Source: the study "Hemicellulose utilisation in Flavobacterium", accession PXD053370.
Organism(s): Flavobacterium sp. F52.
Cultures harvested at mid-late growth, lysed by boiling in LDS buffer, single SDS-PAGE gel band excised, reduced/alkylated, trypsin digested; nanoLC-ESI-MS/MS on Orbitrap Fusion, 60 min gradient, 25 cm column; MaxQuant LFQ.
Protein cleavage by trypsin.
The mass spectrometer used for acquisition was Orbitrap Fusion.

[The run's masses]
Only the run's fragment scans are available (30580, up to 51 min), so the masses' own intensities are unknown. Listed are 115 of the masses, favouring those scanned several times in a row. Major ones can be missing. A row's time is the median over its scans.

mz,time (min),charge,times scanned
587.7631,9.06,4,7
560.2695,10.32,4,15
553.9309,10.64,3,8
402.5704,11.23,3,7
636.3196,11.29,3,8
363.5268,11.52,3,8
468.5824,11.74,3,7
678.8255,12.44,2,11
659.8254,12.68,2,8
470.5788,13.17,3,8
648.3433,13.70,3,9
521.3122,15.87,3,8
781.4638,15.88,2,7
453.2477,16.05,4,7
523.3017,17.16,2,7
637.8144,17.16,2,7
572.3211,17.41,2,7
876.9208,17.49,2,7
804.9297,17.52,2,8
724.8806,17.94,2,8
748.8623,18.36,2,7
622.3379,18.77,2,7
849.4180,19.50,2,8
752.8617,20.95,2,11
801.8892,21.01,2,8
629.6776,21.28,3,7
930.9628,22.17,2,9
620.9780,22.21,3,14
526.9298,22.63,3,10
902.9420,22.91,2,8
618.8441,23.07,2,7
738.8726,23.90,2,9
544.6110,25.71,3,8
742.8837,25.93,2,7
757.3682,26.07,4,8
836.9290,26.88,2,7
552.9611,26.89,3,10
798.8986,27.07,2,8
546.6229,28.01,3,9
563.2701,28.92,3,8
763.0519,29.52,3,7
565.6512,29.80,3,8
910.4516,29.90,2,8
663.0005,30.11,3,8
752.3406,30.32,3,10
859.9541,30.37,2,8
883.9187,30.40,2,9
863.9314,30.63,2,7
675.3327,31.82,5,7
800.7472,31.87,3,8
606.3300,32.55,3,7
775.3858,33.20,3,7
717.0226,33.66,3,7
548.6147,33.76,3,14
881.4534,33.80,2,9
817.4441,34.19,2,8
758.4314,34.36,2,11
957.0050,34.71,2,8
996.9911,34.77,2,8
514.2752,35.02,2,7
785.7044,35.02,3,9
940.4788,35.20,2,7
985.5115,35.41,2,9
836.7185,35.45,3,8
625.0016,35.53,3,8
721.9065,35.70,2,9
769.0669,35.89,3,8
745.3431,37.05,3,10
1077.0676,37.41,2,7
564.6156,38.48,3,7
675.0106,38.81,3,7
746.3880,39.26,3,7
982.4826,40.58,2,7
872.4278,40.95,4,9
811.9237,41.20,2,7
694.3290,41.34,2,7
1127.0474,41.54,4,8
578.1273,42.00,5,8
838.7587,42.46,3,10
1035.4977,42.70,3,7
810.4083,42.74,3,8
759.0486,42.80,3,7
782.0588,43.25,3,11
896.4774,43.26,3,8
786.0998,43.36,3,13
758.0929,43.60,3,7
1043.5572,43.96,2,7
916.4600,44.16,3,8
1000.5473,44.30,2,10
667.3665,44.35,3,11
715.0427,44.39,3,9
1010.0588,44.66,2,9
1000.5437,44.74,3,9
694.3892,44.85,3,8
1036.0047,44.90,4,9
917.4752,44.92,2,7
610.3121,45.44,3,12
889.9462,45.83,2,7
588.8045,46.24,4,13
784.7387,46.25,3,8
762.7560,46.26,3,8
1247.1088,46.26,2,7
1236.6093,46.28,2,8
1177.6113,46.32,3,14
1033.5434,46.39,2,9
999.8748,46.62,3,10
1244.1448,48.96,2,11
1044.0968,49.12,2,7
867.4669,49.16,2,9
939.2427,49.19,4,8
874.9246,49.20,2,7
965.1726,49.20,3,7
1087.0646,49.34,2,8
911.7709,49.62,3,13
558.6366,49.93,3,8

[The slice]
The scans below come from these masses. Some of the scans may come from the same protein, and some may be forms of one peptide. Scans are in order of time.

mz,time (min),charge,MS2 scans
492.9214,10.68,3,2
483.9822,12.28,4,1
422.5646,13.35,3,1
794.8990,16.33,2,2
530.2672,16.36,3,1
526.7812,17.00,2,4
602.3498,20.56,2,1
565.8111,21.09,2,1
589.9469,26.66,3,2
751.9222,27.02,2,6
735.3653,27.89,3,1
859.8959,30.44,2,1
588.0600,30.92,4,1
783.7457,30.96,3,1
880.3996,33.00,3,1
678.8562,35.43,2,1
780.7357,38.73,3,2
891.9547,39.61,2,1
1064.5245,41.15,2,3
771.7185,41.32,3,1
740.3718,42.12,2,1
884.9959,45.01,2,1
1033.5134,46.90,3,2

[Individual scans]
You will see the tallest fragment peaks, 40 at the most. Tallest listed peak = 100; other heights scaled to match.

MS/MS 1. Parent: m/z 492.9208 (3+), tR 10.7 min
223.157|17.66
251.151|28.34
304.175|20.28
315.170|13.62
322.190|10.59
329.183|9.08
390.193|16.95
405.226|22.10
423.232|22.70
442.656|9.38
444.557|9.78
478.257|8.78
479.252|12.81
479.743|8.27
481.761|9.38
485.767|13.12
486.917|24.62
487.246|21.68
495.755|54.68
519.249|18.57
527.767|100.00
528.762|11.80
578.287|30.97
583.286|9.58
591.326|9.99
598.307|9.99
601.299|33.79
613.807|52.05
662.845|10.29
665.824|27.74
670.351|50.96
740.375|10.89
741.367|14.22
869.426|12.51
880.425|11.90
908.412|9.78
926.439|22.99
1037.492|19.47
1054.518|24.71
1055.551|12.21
Match: HLATPAERNPNEK (near certain, 99%)
Source protein: NusB antitermination factor (SAMN02927916_1710, A0ABY0LKR3, Flavobacterium anhuiense)
Annotation:
ion	m/z
y3 +NEK	390.193
y4 +P	487.246
y5 +N	601.299
y9	1054.518
y9(2+)	527.767
y10(2+) +T	578.287
y11(2+) +A	613.807
y12(2+) +L	670.351
b2 +HL	251.151
b3 +A	322.190
b4 +T	423.232
b6 +PA	591.326
b9(2+) +ERN	495.755
b12(2+) +PNE	665.824
y5-H2O	583.286
y6-NH3	740.375
y7-NH3	869.426
y9-NH3	1037.492
y9-NH3(2+)	519.249
b3-H2O	304.175
b4-H2O	405.226
a2	223.157
prec-H2O(3+)	486.917

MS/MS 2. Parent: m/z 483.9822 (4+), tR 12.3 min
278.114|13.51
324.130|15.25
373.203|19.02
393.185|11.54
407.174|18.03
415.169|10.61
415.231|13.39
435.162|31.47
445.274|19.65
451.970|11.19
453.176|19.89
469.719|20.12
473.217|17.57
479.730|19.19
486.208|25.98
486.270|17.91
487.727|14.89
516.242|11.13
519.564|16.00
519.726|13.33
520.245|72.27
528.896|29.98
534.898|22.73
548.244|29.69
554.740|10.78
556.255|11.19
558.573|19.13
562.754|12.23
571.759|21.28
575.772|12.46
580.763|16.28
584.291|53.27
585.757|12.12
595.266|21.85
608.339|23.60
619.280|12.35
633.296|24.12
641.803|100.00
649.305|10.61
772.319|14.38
Match: EGHEIAGHGYHHYNALK (very likely, 90%)
Annotation:
ion	m/z
y4	445.274
y5 +Y	608.339
y6(2+) +H	373.203
b3 +EGH	324.130
b4 +E	453.176
b14(3+)	534.898
b15(3+) +A	558.573
b4-H2O	435.162
b5-H2O	548.244
b6-H2O	619.280
b11-H2O(2+)	585.757
prec-NH3(4+)	479.730
internal HYN	415.169
internal HYNA	486.208

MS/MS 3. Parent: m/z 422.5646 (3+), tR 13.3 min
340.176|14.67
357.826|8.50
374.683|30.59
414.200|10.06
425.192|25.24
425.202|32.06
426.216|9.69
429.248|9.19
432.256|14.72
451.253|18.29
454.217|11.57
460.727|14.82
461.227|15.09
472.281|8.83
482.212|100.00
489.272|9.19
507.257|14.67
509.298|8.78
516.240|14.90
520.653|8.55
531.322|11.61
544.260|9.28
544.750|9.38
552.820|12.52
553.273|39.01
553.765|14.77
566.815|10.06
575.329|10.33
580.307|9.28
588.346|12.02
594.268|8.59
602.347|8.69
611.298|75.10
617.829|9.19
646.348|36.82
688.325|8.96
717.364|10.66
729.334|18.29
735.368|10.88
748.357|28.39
Match: KYGTGIDVEKR (very likely, 90%)
Annotation:
ion	m/z
y3 +EKR	432.256
y4 +V	531.322
y5 +D	646.348
b5	507.257
b7 +ID	735.368
b7-H2O	717.364

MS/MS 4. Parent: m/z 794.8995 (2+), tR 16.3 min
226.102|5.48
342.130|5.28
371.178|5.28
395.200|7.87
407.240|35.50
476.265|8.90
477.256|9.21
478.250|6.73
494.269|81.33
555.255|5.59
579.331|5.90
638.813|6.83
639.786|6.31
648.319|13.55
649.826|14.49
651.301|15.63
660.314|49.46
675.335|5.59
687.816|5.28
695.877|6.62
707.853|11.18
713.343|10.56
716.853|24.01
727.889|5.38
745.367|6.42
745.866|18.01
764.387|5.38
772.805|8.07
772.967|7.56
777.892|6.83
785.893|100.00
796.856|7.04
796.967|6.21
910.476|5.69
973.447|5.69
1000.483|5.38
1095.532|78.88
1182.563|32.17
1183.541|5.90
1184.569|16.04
Match: VGLHSPGYVSNTTEK (near certain, 99%)
Annotation:
ion	m/z
y4	478.250
y10	1095.532
y11 +S	1182.563
y12(2+) +H	660.314
y13(2+) +L	716.853
y14(2+) +G	745.367
b4	407.240
b5 +S	494.269
b9	910.476
y13-H2O(2+)	707.853
b5-H2O	476.265
b13-H2O(2+)	648.319
prec-H2O(2+)	785.893
internal GLHS	395.200

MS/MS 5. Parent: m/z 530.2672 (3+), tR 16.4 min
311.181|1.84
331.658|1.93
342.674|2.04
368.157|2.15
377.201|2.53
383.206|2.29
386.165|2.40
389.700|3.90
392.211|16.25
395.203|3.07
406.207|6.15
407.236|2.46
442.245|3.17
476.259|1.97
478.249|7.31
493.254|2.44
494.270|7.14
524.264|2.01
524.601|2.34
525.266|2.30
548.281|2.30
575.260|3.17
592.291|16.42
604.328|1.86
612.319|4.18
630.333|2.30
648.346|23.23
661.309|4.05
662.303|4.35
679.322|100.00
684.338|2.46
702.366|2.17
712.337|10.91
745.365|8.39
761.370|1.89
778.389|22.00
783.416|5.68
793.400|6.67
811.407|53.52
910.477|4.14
The same neutral mass as scan 4, in a different charge state and at about the same time. The peaks in common include scan 4's b4, b5, b9, y4 and y14(2+).
Match: VGLHSPGYVSNTTEK (near certain, 99%)
Annotation:
ion	m/z
y3 +TEK	377.201
y4 +T	478.249
y5 +N	592.291
y6 +S	679.322
y7 +V	778.389
y7(2+)	389.700
y14(2+)	745.365
b4	407.236
b5 +S	494.270
b7 +PG	648.346
b8 +Y	811.407
b8(2+)	406.207
b9 +V	910.477
y5-NH3	575.260
y6-H2O	661.309
y6-NH3	662.303
y7-NH3	761.370
b5-H2O	476.259
b7-H2O	630.333
b8-H2O	793.400
a8	783.416
prec-H2O(3+)	524.264
internal GLHS	395.203
prec-H2O(3+)+i	524.601

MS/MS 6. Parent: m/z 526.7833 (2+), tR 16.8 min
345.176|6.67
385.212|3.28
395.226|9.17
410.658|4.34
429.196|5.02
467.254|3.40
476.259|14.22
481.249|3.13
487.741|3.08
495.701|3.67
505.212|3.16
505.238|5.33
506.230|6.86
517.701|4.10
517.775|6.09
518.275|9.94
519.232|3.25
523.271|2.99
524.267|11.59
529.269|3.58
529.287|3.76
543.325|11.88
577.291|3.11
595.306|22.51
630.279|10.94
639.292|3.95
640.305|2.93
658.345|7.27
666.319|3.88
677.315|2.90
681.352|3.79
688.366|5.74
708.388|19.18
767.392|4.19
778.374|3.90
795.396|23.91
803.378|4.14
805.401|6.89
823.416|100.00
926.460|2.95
Match: TKDLAEFTK (near certain, 99%)
Source protein: Bifunctional protein FolD (folD, A0ABY0M461, Flavobacterium anhuiense)
Annotation:
ion	m/z
y3 +FTK	395.226
y4 +E	524.267
y5 +A	595.306
y6 +L	708.388
y7 +D	823.416
y8(2+) +K	476.259
b3 +TKD	345.176
b6 +LAE	658.345
b7 +F	805.401
y5-H2O	577.291
y8-H2O(2+)	467.254
prec-H2O(2+)	517.775
prec-NH3(2+)	518.275
internal DLAE	429.196

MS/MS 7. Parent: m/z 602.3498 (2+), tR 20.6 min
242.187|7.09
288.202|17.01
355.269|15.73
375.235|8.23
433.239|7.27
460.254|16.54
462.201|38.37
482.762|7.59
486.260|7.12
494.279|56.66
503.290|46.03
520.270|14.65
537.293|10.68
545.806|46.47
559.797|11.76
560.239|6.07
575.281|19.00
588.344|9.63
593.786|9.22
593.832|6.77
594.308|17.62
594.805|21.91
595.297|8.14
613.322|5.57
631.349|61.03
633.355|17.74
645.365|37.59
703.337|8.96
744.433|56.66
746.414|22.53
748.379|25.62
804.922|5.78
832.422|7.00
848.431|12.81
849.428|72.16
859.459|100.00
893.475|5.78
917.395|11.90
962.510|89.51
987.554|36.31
Match: IKITDLSTGQK (near certain, 99%)
Annotation:
ion	m/z
y4	433.239
y5 +S	520.270
y6 +L	633.355
y7 +D	748.379
y8 +T	849.428
y9 +I	962.510
y10(2+) +K	545.806
b2 +IK	242.187
b3 +I	355.269
y10-NH3(2+)	537.293
prec-NH3(2+)	593.832
Likely interfering peptide: SMKDIQGALSR, 2+, precursor 603.32. Ions: y3 375.235, b4 462.201, y5 503.290, b5 575.281, y6 631.349, b6 703.337, y7 744.433, y8 859.459, y9 987.554

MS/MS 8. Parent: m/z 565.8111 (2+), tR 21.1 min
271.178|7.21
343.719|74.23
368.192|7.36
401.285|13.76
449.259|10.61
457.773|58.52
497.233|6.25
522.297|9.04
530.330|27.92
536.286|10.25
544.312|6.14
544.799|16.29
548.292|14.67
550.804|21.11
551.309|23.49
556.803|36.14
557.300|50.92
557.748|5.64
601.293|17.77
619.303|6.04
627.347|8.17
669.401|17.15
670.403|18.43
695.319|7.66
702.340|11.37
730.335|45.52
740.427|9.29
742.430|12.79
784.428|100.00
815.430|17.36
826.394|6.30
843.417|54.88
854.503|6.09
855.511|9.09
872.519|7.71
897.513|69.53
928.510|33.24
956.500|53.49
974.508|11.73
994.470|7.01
Match: SEIDRELLR (near certain, 99%)
Source protein: ATP-dependent 6-phosphofructokinase (pfkA, A0A1G5HEW4, Flavobacterium anhuiense)
Annotation:
ion	m/z
y3 +LLR	401.285
y4 +E	530.330
y5(2+) +R	343.719
y7(2+) +ID	457.773
y8(2+) +E	522.297
b5	601.293
b6 +E	730.335
b7 +L	843.417
b8 +L	956.500
y2-NH3	271.178
y5-NH3	669.401
y6-NH3	784.428
y7-NH3	897.513
y7-NH3(2+)	449.259
b7-NH3	826.394
a6	702.340
a7	815.430
a8	928.510
prec-H2O(2+)	556.803
prec-NH3(2+)	557.300

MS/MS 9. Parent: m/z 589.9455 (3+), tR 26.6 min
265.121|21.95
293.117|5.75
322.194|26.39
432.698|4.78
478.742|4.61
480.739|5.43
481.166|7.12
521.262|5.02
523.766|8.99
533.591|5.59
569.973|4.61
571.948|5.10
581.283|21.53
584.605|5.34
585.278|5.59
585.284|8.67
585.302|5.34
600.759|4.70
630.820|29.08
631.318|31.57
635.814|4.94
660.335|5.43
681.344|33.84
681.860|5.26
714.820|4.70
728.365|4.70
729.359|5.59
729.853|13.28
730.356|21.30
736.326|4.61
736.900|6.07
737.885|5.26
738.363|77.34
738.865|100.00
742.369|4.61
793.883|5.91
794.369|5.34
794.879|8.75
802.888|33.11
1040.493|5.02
Match: YENTVDNERIPDFR (near certain, 99%)
Annotation:
ion	m/z
y2 +FR	322.194
y8(2+)	523.766
y9(2+) +D	581.283
y10(2+) +V	630.820
y11(2+) +T	681.344
y12(2+) +N	738.363
y13(2+) +E	802.888
b2 +YE	293.117
y12-H2O(2+)	729.359
y12-NH3(2+)	729.853
y13-H2O(2+)	793.883
y13-NH3(2+)	794.369
b12-H2O(2+)	714.820
a2	265.121
y10(2+)+i	631.318
y12-NH3(2+)+i	730.356
y12(2+)+i	738.865

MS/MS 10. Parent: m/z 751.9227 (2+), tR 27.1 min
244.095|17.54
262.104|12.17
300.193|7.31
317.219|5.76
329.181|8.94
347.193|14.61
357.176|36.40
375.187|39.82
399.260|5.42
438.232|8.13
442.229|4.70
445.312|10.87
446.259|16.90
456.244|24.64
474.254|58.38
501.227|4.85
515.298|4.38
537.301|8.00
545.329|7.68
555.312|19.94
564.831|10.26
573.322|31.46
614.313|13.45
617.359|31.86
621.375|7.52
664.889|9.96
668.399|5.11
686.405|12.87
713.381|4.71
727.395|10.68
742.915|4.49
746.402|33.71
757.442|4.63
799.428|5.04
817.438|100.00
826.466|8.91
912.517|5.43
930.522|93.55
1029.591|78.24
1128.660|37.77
Match: SSSIVVIAEGDKIGK (near certain, 99%)
Source protein: ATP-dependent 6-phosphofructokinase (pfkA, A0A1G5HEW4, Flavobacterium anhuiense)
Annotation:
ion	m/z
y3 +IGK	317.219
y4 +K	445.312
y6 +GD	617.359
y7 +E	746.402
y8 +A	817.438
y9 +I	930.522
y10 +V	1029.591
y10(2+)	515.298
y11 +V	1128.660
y11(2+)	564.831
y12(2+) +I	621.375
y13(2+) +S	664.889
b3 +SSS	262.104
b4 +I	375.187
b5 +V	474.254
b6 +V	573.322
b7 +I	686.405
b8 +A	757.442
y3-NH3	300.193
y8-H2O	799.428
y9-H2O	912.517
b3-H2O	244.095
b4-H2O	357.176
b5-H2O	456.244
b6-H2O	555.312
b7-H2O	668.399
a4	347.193
a5	446.259
a6	545.329
prec-H2O(2+)	742.915
internal SIVV	399.260

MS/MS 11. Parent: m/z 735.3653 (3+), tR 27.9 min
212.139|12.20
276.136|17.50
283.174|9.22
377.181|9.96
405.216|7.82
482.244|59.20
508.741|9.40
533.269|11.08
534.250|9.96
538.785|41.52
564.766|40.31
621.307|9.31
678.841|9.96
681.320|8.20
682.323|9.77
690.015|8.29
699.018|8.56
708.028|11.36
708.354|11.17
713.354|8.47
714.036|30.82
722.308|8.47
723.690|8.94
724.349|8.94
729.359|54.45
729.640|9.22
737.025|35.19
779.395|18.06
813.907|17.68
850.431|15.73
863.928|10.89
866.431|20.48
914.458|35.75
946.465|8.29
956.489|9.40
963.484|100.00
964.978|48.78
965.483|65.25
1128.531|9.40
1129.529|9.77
Match: M[+15.9949]KTTTSLAYDIPGKFEETR (near certain, 99%)
Annotation:
ion	m/z
y3 +ETR	405.216
y4 +E	534.250
y5 +F	681.320
y7 +GK	866.431
y8 +P	963.484
y8(2+)	482.244
y9(2+) +I	538.785
y12(2+) +AYD	713.354
y15(2+) +TSL	863.928
y16(2+) +T	914.458
b2 +M[+15.9949]K	276.136
b3 +T	377.181
b7	779.395
b8 +A	850.431
b10 +YD	1128.531
b10(2+)	564.766
b11(2+) +I	621.307
b17(2+)	964.978
y8-NH3	946.465
b2-CH4SO	212.139
prec-CH4SO(3+)	714.036
prec-H2O(3+)	729.359
internal PGK	283.174
b17(2+)+i	965.483
b10+i	1129.529

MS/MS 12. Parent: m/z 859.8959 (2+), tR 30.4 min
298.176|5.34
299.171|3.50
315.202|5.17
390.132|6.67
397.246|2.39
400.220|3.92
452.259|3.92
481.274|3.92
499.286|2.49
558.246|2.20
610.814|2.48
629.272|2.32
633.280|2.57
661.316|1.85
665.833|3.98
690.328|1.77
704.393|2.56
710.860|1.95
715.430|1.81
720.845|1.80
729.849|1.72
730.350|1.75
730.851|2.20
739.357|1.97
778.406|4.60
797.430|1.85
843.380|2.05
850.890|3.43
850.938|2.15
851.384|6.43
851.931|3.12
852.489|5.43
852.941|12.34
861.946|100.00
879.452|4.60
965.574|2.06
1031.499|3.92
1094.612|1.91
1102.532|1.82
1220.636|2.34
Match: EMELNAGDMYLHPAK (very likely, 90%)
Source protein: 3-hydroxyanthranilate 3,4-dioxygenase (nbaC, A0A444W2M7, Flavobacterium anhuiense)
Annotation:
ion	m/z
y3 +PAK	315.202
y4 +H	452.259
y9	1031.499
y10 +A	1102.532
y13(2+) +ELN	729.849
b3 +EME	390.132
y3-NH3	298.176
y13-H2O(2+)	720.845
prec-H2O(2+)	850.890
prec-NH3(2+)	851.384
y13(2+)+i	730.350
y13(2+)+2i	730.851
Likely interfering peptide: AAGVTVQNVTGTFGTAPK, 2+, precursor 859.95. Ions: b4 299.171, b5 400.220, b6 499.286, y8 778.406, y9 879.452

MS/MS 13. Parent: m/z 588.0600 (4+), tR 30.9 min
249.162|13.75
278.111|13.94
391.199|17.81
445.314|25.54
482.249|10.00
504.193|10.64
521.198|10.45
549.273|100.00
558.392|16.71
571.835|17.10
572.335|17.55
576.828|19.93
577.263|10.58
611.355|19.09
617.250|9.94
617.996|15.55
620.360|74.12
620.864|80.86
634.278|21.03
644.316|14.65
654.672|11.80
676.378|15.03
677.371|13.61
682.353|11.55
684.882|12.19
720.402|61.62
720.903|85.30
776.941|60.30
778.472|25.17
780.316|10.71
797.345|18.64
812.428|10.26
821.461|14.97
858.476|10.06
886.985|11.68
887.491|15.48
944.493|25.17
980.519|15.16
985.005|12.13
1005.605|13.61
Match: IYNADGYIAEPHGAVGYLGLKK (near certain, 99%)
Annotation:
ion	m/z
y4	445.314
y5 +L	558.392
y7 +GY	778.472
y10 +GAV	1005.605
y11(2+) +H	571.835
y12(2+) +P	620.360
y13(2+) +E	684.882
y14(2+) +A	720.402
y15(2+) +I	776.941
y16(2+) +Y	858.476
y17(2+) +G	886.985
y18(2+) +D	944.493
b3 +IYN	391.199
b5 +AD	577.263
b6 +G	634.278
b7 +Y	797.345
y13-NH3(2+)	676.378
b6-NH3	617.250
b7-NH3	780.316
a2	249.162
internal YN	278.111
y11(2+)+i	572.335
y12(2+)+i	620.864
y14(2+)+i	720.903
y17(2+)+i	887.491

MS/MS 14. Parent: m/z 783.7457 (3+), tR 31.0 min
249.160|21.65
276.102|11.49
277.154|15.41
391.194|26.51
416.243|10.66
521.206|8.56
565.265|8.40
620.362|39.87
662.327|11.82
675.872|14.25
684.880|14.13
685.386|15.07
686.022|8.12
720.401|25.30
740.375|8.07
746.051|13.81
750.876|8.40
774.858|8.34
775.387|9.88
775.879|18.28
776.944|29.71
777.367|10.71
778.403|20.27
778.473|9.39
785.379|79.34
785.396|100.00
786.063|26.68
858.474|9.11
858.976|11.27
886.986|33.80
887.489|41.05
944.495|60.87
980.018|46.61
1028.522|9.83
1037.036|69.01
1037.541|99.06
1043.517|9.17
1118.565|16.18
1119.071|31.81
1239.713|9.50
The same neutral mass as scan 13, in a different charge state and at about the same time. The peaks in common include scan 13's y7, y12(2+), y13(2+), y14(2+), y15(2+), y16(2+), y17(2+) and y18(2+).
Match: IYNADGYIAEPHGAVGYLGLKK (near certain, 99%)
Annotation:
ion	m/z
y7	778.473
y12	1239.713
y12(2+)	620.362
y13(2+) +E	684.880
y14(2+) +A	720.401
y15(2+) +I	776.944
y16(2+) +Y	858.474
y17(2+) +G	886.986
y18(2+) +D	944.495
y19(2+) +A	980.018
y20(2+) +N	1037.036
y21(2+) +Y	1118.565
y21(3+)	746.051
b2 +IY	277.154
b3 +N	391.194
y13-H2O(2+)	675.872
y20-NH3(2+)	1028.522
b15-H2O(2+)	777.367
a2	249.160
y13(2+)+i	685.386
y16(2+)+i	858.976
y17(2+)+i	887.489
y20(2+)+i	1037.541
y21(2+)+i	1119.071

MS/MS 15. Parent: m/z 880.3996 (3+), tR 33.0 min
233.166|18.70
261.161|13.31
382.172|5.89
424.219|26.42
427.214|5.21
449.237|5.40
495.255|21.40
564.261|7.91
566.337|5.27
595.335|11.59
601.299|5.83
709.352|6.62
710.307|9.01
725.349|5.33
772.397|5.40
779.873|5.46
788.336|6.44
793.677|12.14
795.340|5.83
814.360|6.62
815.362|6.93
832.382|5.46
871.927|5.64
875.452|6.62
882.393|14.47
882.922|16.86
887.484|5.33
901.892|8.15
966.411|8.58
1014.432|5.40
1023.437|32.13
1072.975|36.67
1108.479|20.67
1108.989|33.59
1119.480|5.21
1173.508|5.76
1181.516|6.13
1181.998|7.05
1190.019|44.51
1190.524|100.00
Match: FIYAVNEN[+0.9840]GSHSTVSAFSYDSASGK (likely, 75%)
Annotation:
ion	m/z
y5	449.237
y6 +D	564.261
y8 +SY	814.360
y11 +SAF	1119.480
y18(2+)	901.892
y19(2+) +E	966.411
y20(2+) +N	1023.437
y21(2+) +V	1072.975
y22(2+) +A	1108.479
y23(2+) +Y	1190.019
y23(3+)	793.677
b2 +FI	261.161
b3 +Y	424.219
b4 +A	495.255
y7-NH3	710.307
y20-H2O(2+)	1014.432
y23-NH3(2+)	1181.516
a2	233.166
y8+i	815.362
y22(2+)+i	1108.989
y23(2+)+i	1190.524

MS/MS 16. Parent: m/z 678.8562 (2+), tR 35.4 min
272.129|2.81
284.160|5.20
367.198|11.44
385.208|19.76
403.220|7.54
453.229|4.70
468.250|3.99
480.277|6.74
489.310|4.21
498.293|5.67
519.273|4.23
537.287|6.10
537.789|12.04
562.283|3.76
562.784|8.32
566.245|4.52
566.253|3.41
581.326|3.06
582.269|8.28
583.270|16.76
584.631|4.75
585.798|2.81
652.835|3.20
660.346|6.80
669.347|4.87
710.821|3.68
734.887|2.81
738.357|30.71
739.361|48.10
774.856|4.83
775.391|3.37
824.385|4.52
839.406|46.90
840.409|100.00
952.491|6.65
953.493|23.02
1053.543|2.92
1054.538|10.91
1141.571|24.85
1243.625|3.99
Match: not identified
Several fragments fit a peptide of similar m/z: LTSTITGVEMFR, 2+, precursor 677.85. Ions: b4 403.220, y3 453.229, y4 582.269, y6 738.357, y7 839.406, y8 952.491, y9 1053.543

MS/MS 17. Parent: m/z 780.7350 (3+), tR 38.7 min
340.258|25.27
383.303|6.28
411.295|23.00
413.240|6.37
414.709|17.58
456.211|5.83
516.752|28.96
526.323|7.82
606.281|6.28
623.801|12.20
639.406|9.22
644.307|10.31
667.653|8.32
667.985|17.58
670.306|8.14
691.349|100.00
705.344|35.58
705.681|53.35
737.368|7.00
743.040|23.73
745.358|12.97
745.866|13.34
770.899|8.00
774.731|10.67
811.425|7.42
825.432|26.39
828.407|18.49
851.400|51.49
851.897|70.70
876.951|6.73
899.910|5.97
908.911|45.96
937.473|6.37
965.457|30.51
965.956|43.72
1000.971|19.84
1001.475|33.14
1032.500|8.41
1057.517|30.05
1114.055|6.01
Match: ILLAIDPDKDVDGFHPTNFGR (near certain, 99%)
Source protein: Bifunctional protein FolD (folD, A0ABY0M461, Flavobacterium anhuiense)
Annotation:
ion	m/z
y6	691.349
y7 +H	828.407
y7(2+)	414.709
y9 +GF	1032.500
y9(2+)	516.752
y11(2+) +VD	623.801
y13(2+) +KD	745.358
y15(2+) +PD	851.400
y16(2+) +D	908.911
y17(2+) +I	965.457
y18(2+) +A	1000.971
y18(3+)	667.653
y19(2+) +L	1057.517
y19(3+)	705.344
y20(2+) +L	1114.055
y20(3+)	743.040
b3 +ILL	340.258
b4 +A	411.295
b6 +ID	639.406
b15(2+)	825.432
y16-H2O(2+)	899.910
a4	383.303
prec-H2O(3+)	774.731
internal LAID	413.240
internal DPDK	456.211
internal PDKDVD	670.306
y18(3+)+i	667.985
y19(3+)+i	705.681
y13(2+)+i	745.866
y15(2+)+i	851.897
y17(2+)+i	965.956
y18(2+)+i	1001.475

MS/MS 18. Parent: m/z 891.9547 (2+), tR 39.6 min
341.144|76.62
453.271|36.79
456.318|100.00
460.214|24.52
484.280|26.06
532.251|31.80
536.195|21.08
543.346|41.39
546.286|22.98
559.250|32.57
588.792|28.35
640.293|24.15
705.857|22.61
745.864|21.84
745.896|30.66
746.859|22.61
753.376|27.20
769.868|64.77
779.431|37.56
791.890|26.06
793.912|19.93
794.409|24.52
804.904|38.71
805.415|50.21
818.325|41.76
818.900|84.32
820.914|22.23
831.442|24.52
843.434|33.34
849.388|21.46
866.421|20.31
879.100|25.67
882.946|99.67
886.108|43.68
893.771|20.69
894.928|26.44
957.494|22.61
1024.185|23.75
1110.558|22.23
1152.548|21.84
Match: PQDFAGSDKFFSPLVK (very likely, 85%)
Annotation:
ion	m/z
y4	456.318
y5 +S	543.346
y15(2+)	843.434
b3 +PQD	341.144
b5 +FA	559.250
b8 +GSD	818.325
b15(2+)	818.900
prec-H2O(2+)	882.946

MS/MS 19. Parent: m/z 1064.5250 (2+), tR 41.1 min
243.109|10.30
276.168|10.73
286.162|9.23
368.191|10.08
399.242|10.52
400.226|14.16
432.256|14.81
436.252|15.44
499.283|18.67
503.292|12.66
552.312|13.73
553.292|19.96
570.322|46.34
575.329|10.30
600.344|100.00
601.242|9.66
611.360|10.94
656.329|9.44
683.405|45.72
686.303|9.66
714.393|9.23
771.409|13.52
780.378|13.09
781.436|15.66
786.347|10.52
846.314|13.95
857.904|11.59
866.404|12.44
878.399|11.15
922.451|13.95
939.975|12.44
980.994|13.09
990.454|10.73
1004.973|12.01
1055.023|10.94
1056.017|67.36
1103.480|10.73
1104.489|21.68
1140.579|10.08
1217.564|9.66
Match: GNLLTALNDIDC[+57.0215]GGNPAGVTR (near certain, 99%)
Annotation:
ion	m/z
y2 +TR	276.168
y4 +GV	432.256
y5 +A	503.292
y6 +P	600.344
y7 +N	714.393
y8 +G	771.409
y11 +DC[+57.0215]G	1103.480
y18(2+)	922.451
b5	499.283
b6 +A	570.322
b7 +L	683.405
b11	1140.579
b6-H2O	552.312
b6-NH3	553.292
prec-NH3(2+)	1056.017

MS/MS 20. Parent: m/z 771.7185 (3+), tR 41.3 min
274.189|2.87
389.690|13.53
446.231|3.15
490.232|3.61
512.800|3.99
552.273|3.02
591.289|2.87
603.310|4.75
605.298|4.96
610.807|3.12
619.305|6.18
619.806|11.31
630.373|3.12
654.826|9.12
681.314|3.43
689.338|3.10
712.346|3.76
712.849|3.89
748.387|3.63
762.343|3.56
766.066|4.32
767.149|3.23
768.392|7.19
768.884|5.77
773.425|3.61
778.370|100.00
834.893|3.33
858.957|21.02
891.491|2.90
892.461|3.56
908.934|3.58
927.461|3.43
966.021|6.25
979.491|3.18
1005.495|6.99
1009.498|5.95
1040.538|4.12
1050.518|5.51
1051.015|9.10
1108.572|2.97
Match: NVFELKDYVEANLPEYDVR (near certain, 99%)
Source protein: ATP-dependent 6-phosphofructokinase (pfkA, A0A1G5HEW4, Flavobacterium anhuiense)
Annotation:
ion	m/z
y2 +VR	274.189
y4 +YD	552.273
y5 +E	681.314
y6 +P	778.370
y6(2+)	389.690
y7(2+) +L	446.231
y8 +N	1005.495
y17(2+)	1050.518
b4	490.232
b5 +L	603.310
b8 +KDY	1009.498
b9 +V	1108.572
b10(2+) +E	619.305
b11(2+) +A	654.826
b13(2+) +NL	768.392
b10-NH3(2+)	610.807
y17(2+)+i	1051.015

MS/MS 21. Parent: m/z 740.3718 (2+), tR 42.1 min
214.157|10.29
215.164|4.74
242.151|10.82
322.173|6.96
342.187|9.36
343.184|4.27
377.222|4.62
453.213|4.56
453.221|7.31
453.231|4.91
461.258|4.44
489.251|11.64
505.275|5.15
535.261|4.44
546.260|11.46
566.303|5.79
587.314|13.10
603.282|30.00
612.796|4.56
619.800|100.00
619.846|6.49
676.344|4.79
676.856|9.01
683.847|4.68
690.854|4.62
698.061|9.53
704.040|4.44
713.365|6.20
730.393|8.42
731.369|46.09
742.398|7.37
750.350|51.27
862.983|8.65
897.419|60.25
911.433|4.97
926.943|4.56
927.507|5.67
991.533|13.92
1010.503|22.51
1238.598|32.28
Match: QLPMLFFGGENAR (near certain, 99%)
Annotation:
ion	m/z
y5	546.260
y6 +G	603.282
y7 +F	750.350
y8 +F	897.419
y9 +L	1010.503
y11 +PM	1238.598
y11(2+)	619.800
y12(2+) +L	676.344
b2 +QL	242.151
b6	730.393
y3-H2O	342.187
b3-NH3	322.173
b4-NH3	453.213
b5-NH3	566.303
b6-NH3	713.365
a2	214.157
prec-H2O(2+)	731.369
internal PMLF	489.251

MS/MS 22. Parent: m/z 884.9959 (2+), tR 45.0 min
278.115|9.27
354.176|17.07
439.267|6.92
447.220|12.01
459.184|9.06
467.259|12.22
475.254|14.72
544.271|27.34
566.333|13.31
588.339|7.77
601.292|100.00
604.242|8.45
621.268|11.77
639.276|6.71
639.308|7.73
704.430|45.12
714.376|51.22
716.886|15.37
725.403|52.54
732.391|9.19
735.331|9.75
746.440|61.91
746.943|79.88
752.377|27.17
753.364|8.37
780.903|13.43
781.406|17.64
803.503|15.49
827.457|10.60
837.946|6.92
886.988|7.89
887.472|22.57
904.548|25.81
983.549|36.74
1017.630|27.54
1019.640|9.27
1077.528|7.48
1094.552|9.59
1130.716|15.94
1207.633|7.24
Match: YNPTYLITVPSFLLK (very likely, 90%)
Annotation:
ion	m/z
y6	704.430
y7 +V	803.503
y8 +T	904.548
y9 +I	1017.630
y10 +L	1130.716
y13(2+) +PTY	746.440
b2 +YN	278.115
b5 +PTY	639.276
b4-NH3	459.184
b5-H2O	621.268
b6-NH3	735.331
internal PTYL	475.254
internal PTYLI	588.339
y13(2+)+i	746.943

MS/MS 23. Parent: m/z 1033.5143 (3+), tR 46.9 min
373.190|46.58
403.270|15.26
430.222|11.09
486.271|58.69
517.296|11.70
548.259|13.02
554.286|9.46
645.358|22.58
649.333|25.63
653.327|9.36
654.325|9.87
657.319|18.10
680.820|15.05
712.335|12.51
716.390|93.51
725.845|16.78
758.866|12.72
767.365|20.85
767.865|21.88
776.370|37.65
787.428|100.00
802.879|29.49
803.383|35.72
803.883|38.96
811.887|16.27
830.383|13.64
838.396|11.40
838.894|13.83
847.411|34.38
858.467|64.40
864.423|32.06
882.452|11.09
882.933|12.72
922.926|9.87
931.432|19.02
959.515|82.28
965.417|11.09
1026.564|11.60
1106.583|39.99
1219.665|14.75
Match: MIQIYNTTEEINTAAADLFTAAAQDAIAK (very likely, 90%)
Annotation:
ion	m/z
y5	517.296
y6 +Q	645.358
y7 +A	716.390
y8 +A	787.428
y9 +A	858.467
y10 +T	959.515
y11 +F	1106.583
y12 +L	1219.665
b3 +MIQ	373.190
b4 +I	486.271
b5 +Y	649.333
b7 +NT	864.423
b7-NH3	847.411

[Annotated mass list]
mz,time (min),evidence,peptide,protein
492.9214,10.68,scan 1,HLATPAERNPNEK,NusB antitermination factor (A0ABY0LKR3)
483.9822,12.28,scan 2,EGHEIAGHGYHHYNALK,-
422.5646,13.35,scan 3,KYGTGIDVEKR,-
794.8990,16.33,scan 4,VGLHSPGYVSNTTEK,-
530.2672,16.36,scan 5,VGLHSPGYVSNTTEK,-
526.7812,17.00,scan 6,TKDLAEFTK,folD
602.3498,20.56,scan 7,IKITDLSTGQK,-
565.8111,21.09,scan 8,SEIDRELLR,pfkA
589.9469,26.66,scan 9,YENTVDNERIPDFR,-
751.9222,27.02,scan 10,SSSIVVIAEGDKIGK,pfkA
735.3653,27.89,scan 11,M[+15.9949]KTTTSLAYDIPGKFEETR,-
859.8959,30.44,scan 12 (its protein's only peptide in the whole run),EMELNAGDMYLHPAK,nbaC (rests on one peptide)
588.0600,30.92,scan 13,IYNADGYIAEPHGAVGYLGLKK,-
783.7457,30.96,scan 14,IYNADGYIAEPHGAVGYLGLKK,-
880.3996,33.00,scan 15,FIYAVNEN[+0.9840]GSHSTVSAFSYDSASGK (uncertain),-
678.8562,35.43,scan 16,no label,-
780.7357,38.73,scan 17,ILLAIDPDKDVDGFHPTNFGR,folD
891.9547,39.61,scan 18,PQDFAGSDKFFSPLVK,-
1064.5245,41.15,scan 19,GNLLTALNDIDC[+57.0215]GGNPAGVTR,-
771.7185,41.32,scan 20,NVFELKDYVEANLPEYDVR,pfkA
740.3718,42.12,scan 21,QLPMLFFGGENAR,-
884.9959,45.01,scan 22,YNPTYLITVPSFLLK,-
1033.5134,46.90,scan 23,MIQIYNTTEEINTAAADLFTAAAQDAIAK,-

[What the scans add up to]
- Scans 6 and 17: 2 peptides of Bifunctional protein FolD (folD, A0ABY0M461, Flavobacterium anhuiense). These scans cover residues 108-128 and 195-203 of its 295 residues.
- Scans 8, 10 and 20: 3 peptides of ATP-dependent 6-phosphofructokinase (pfkA, A0A1G5HEW4, Flavobacterium anhuiense). These scans cover residues 219-252 and 313-321 of its 328 residues.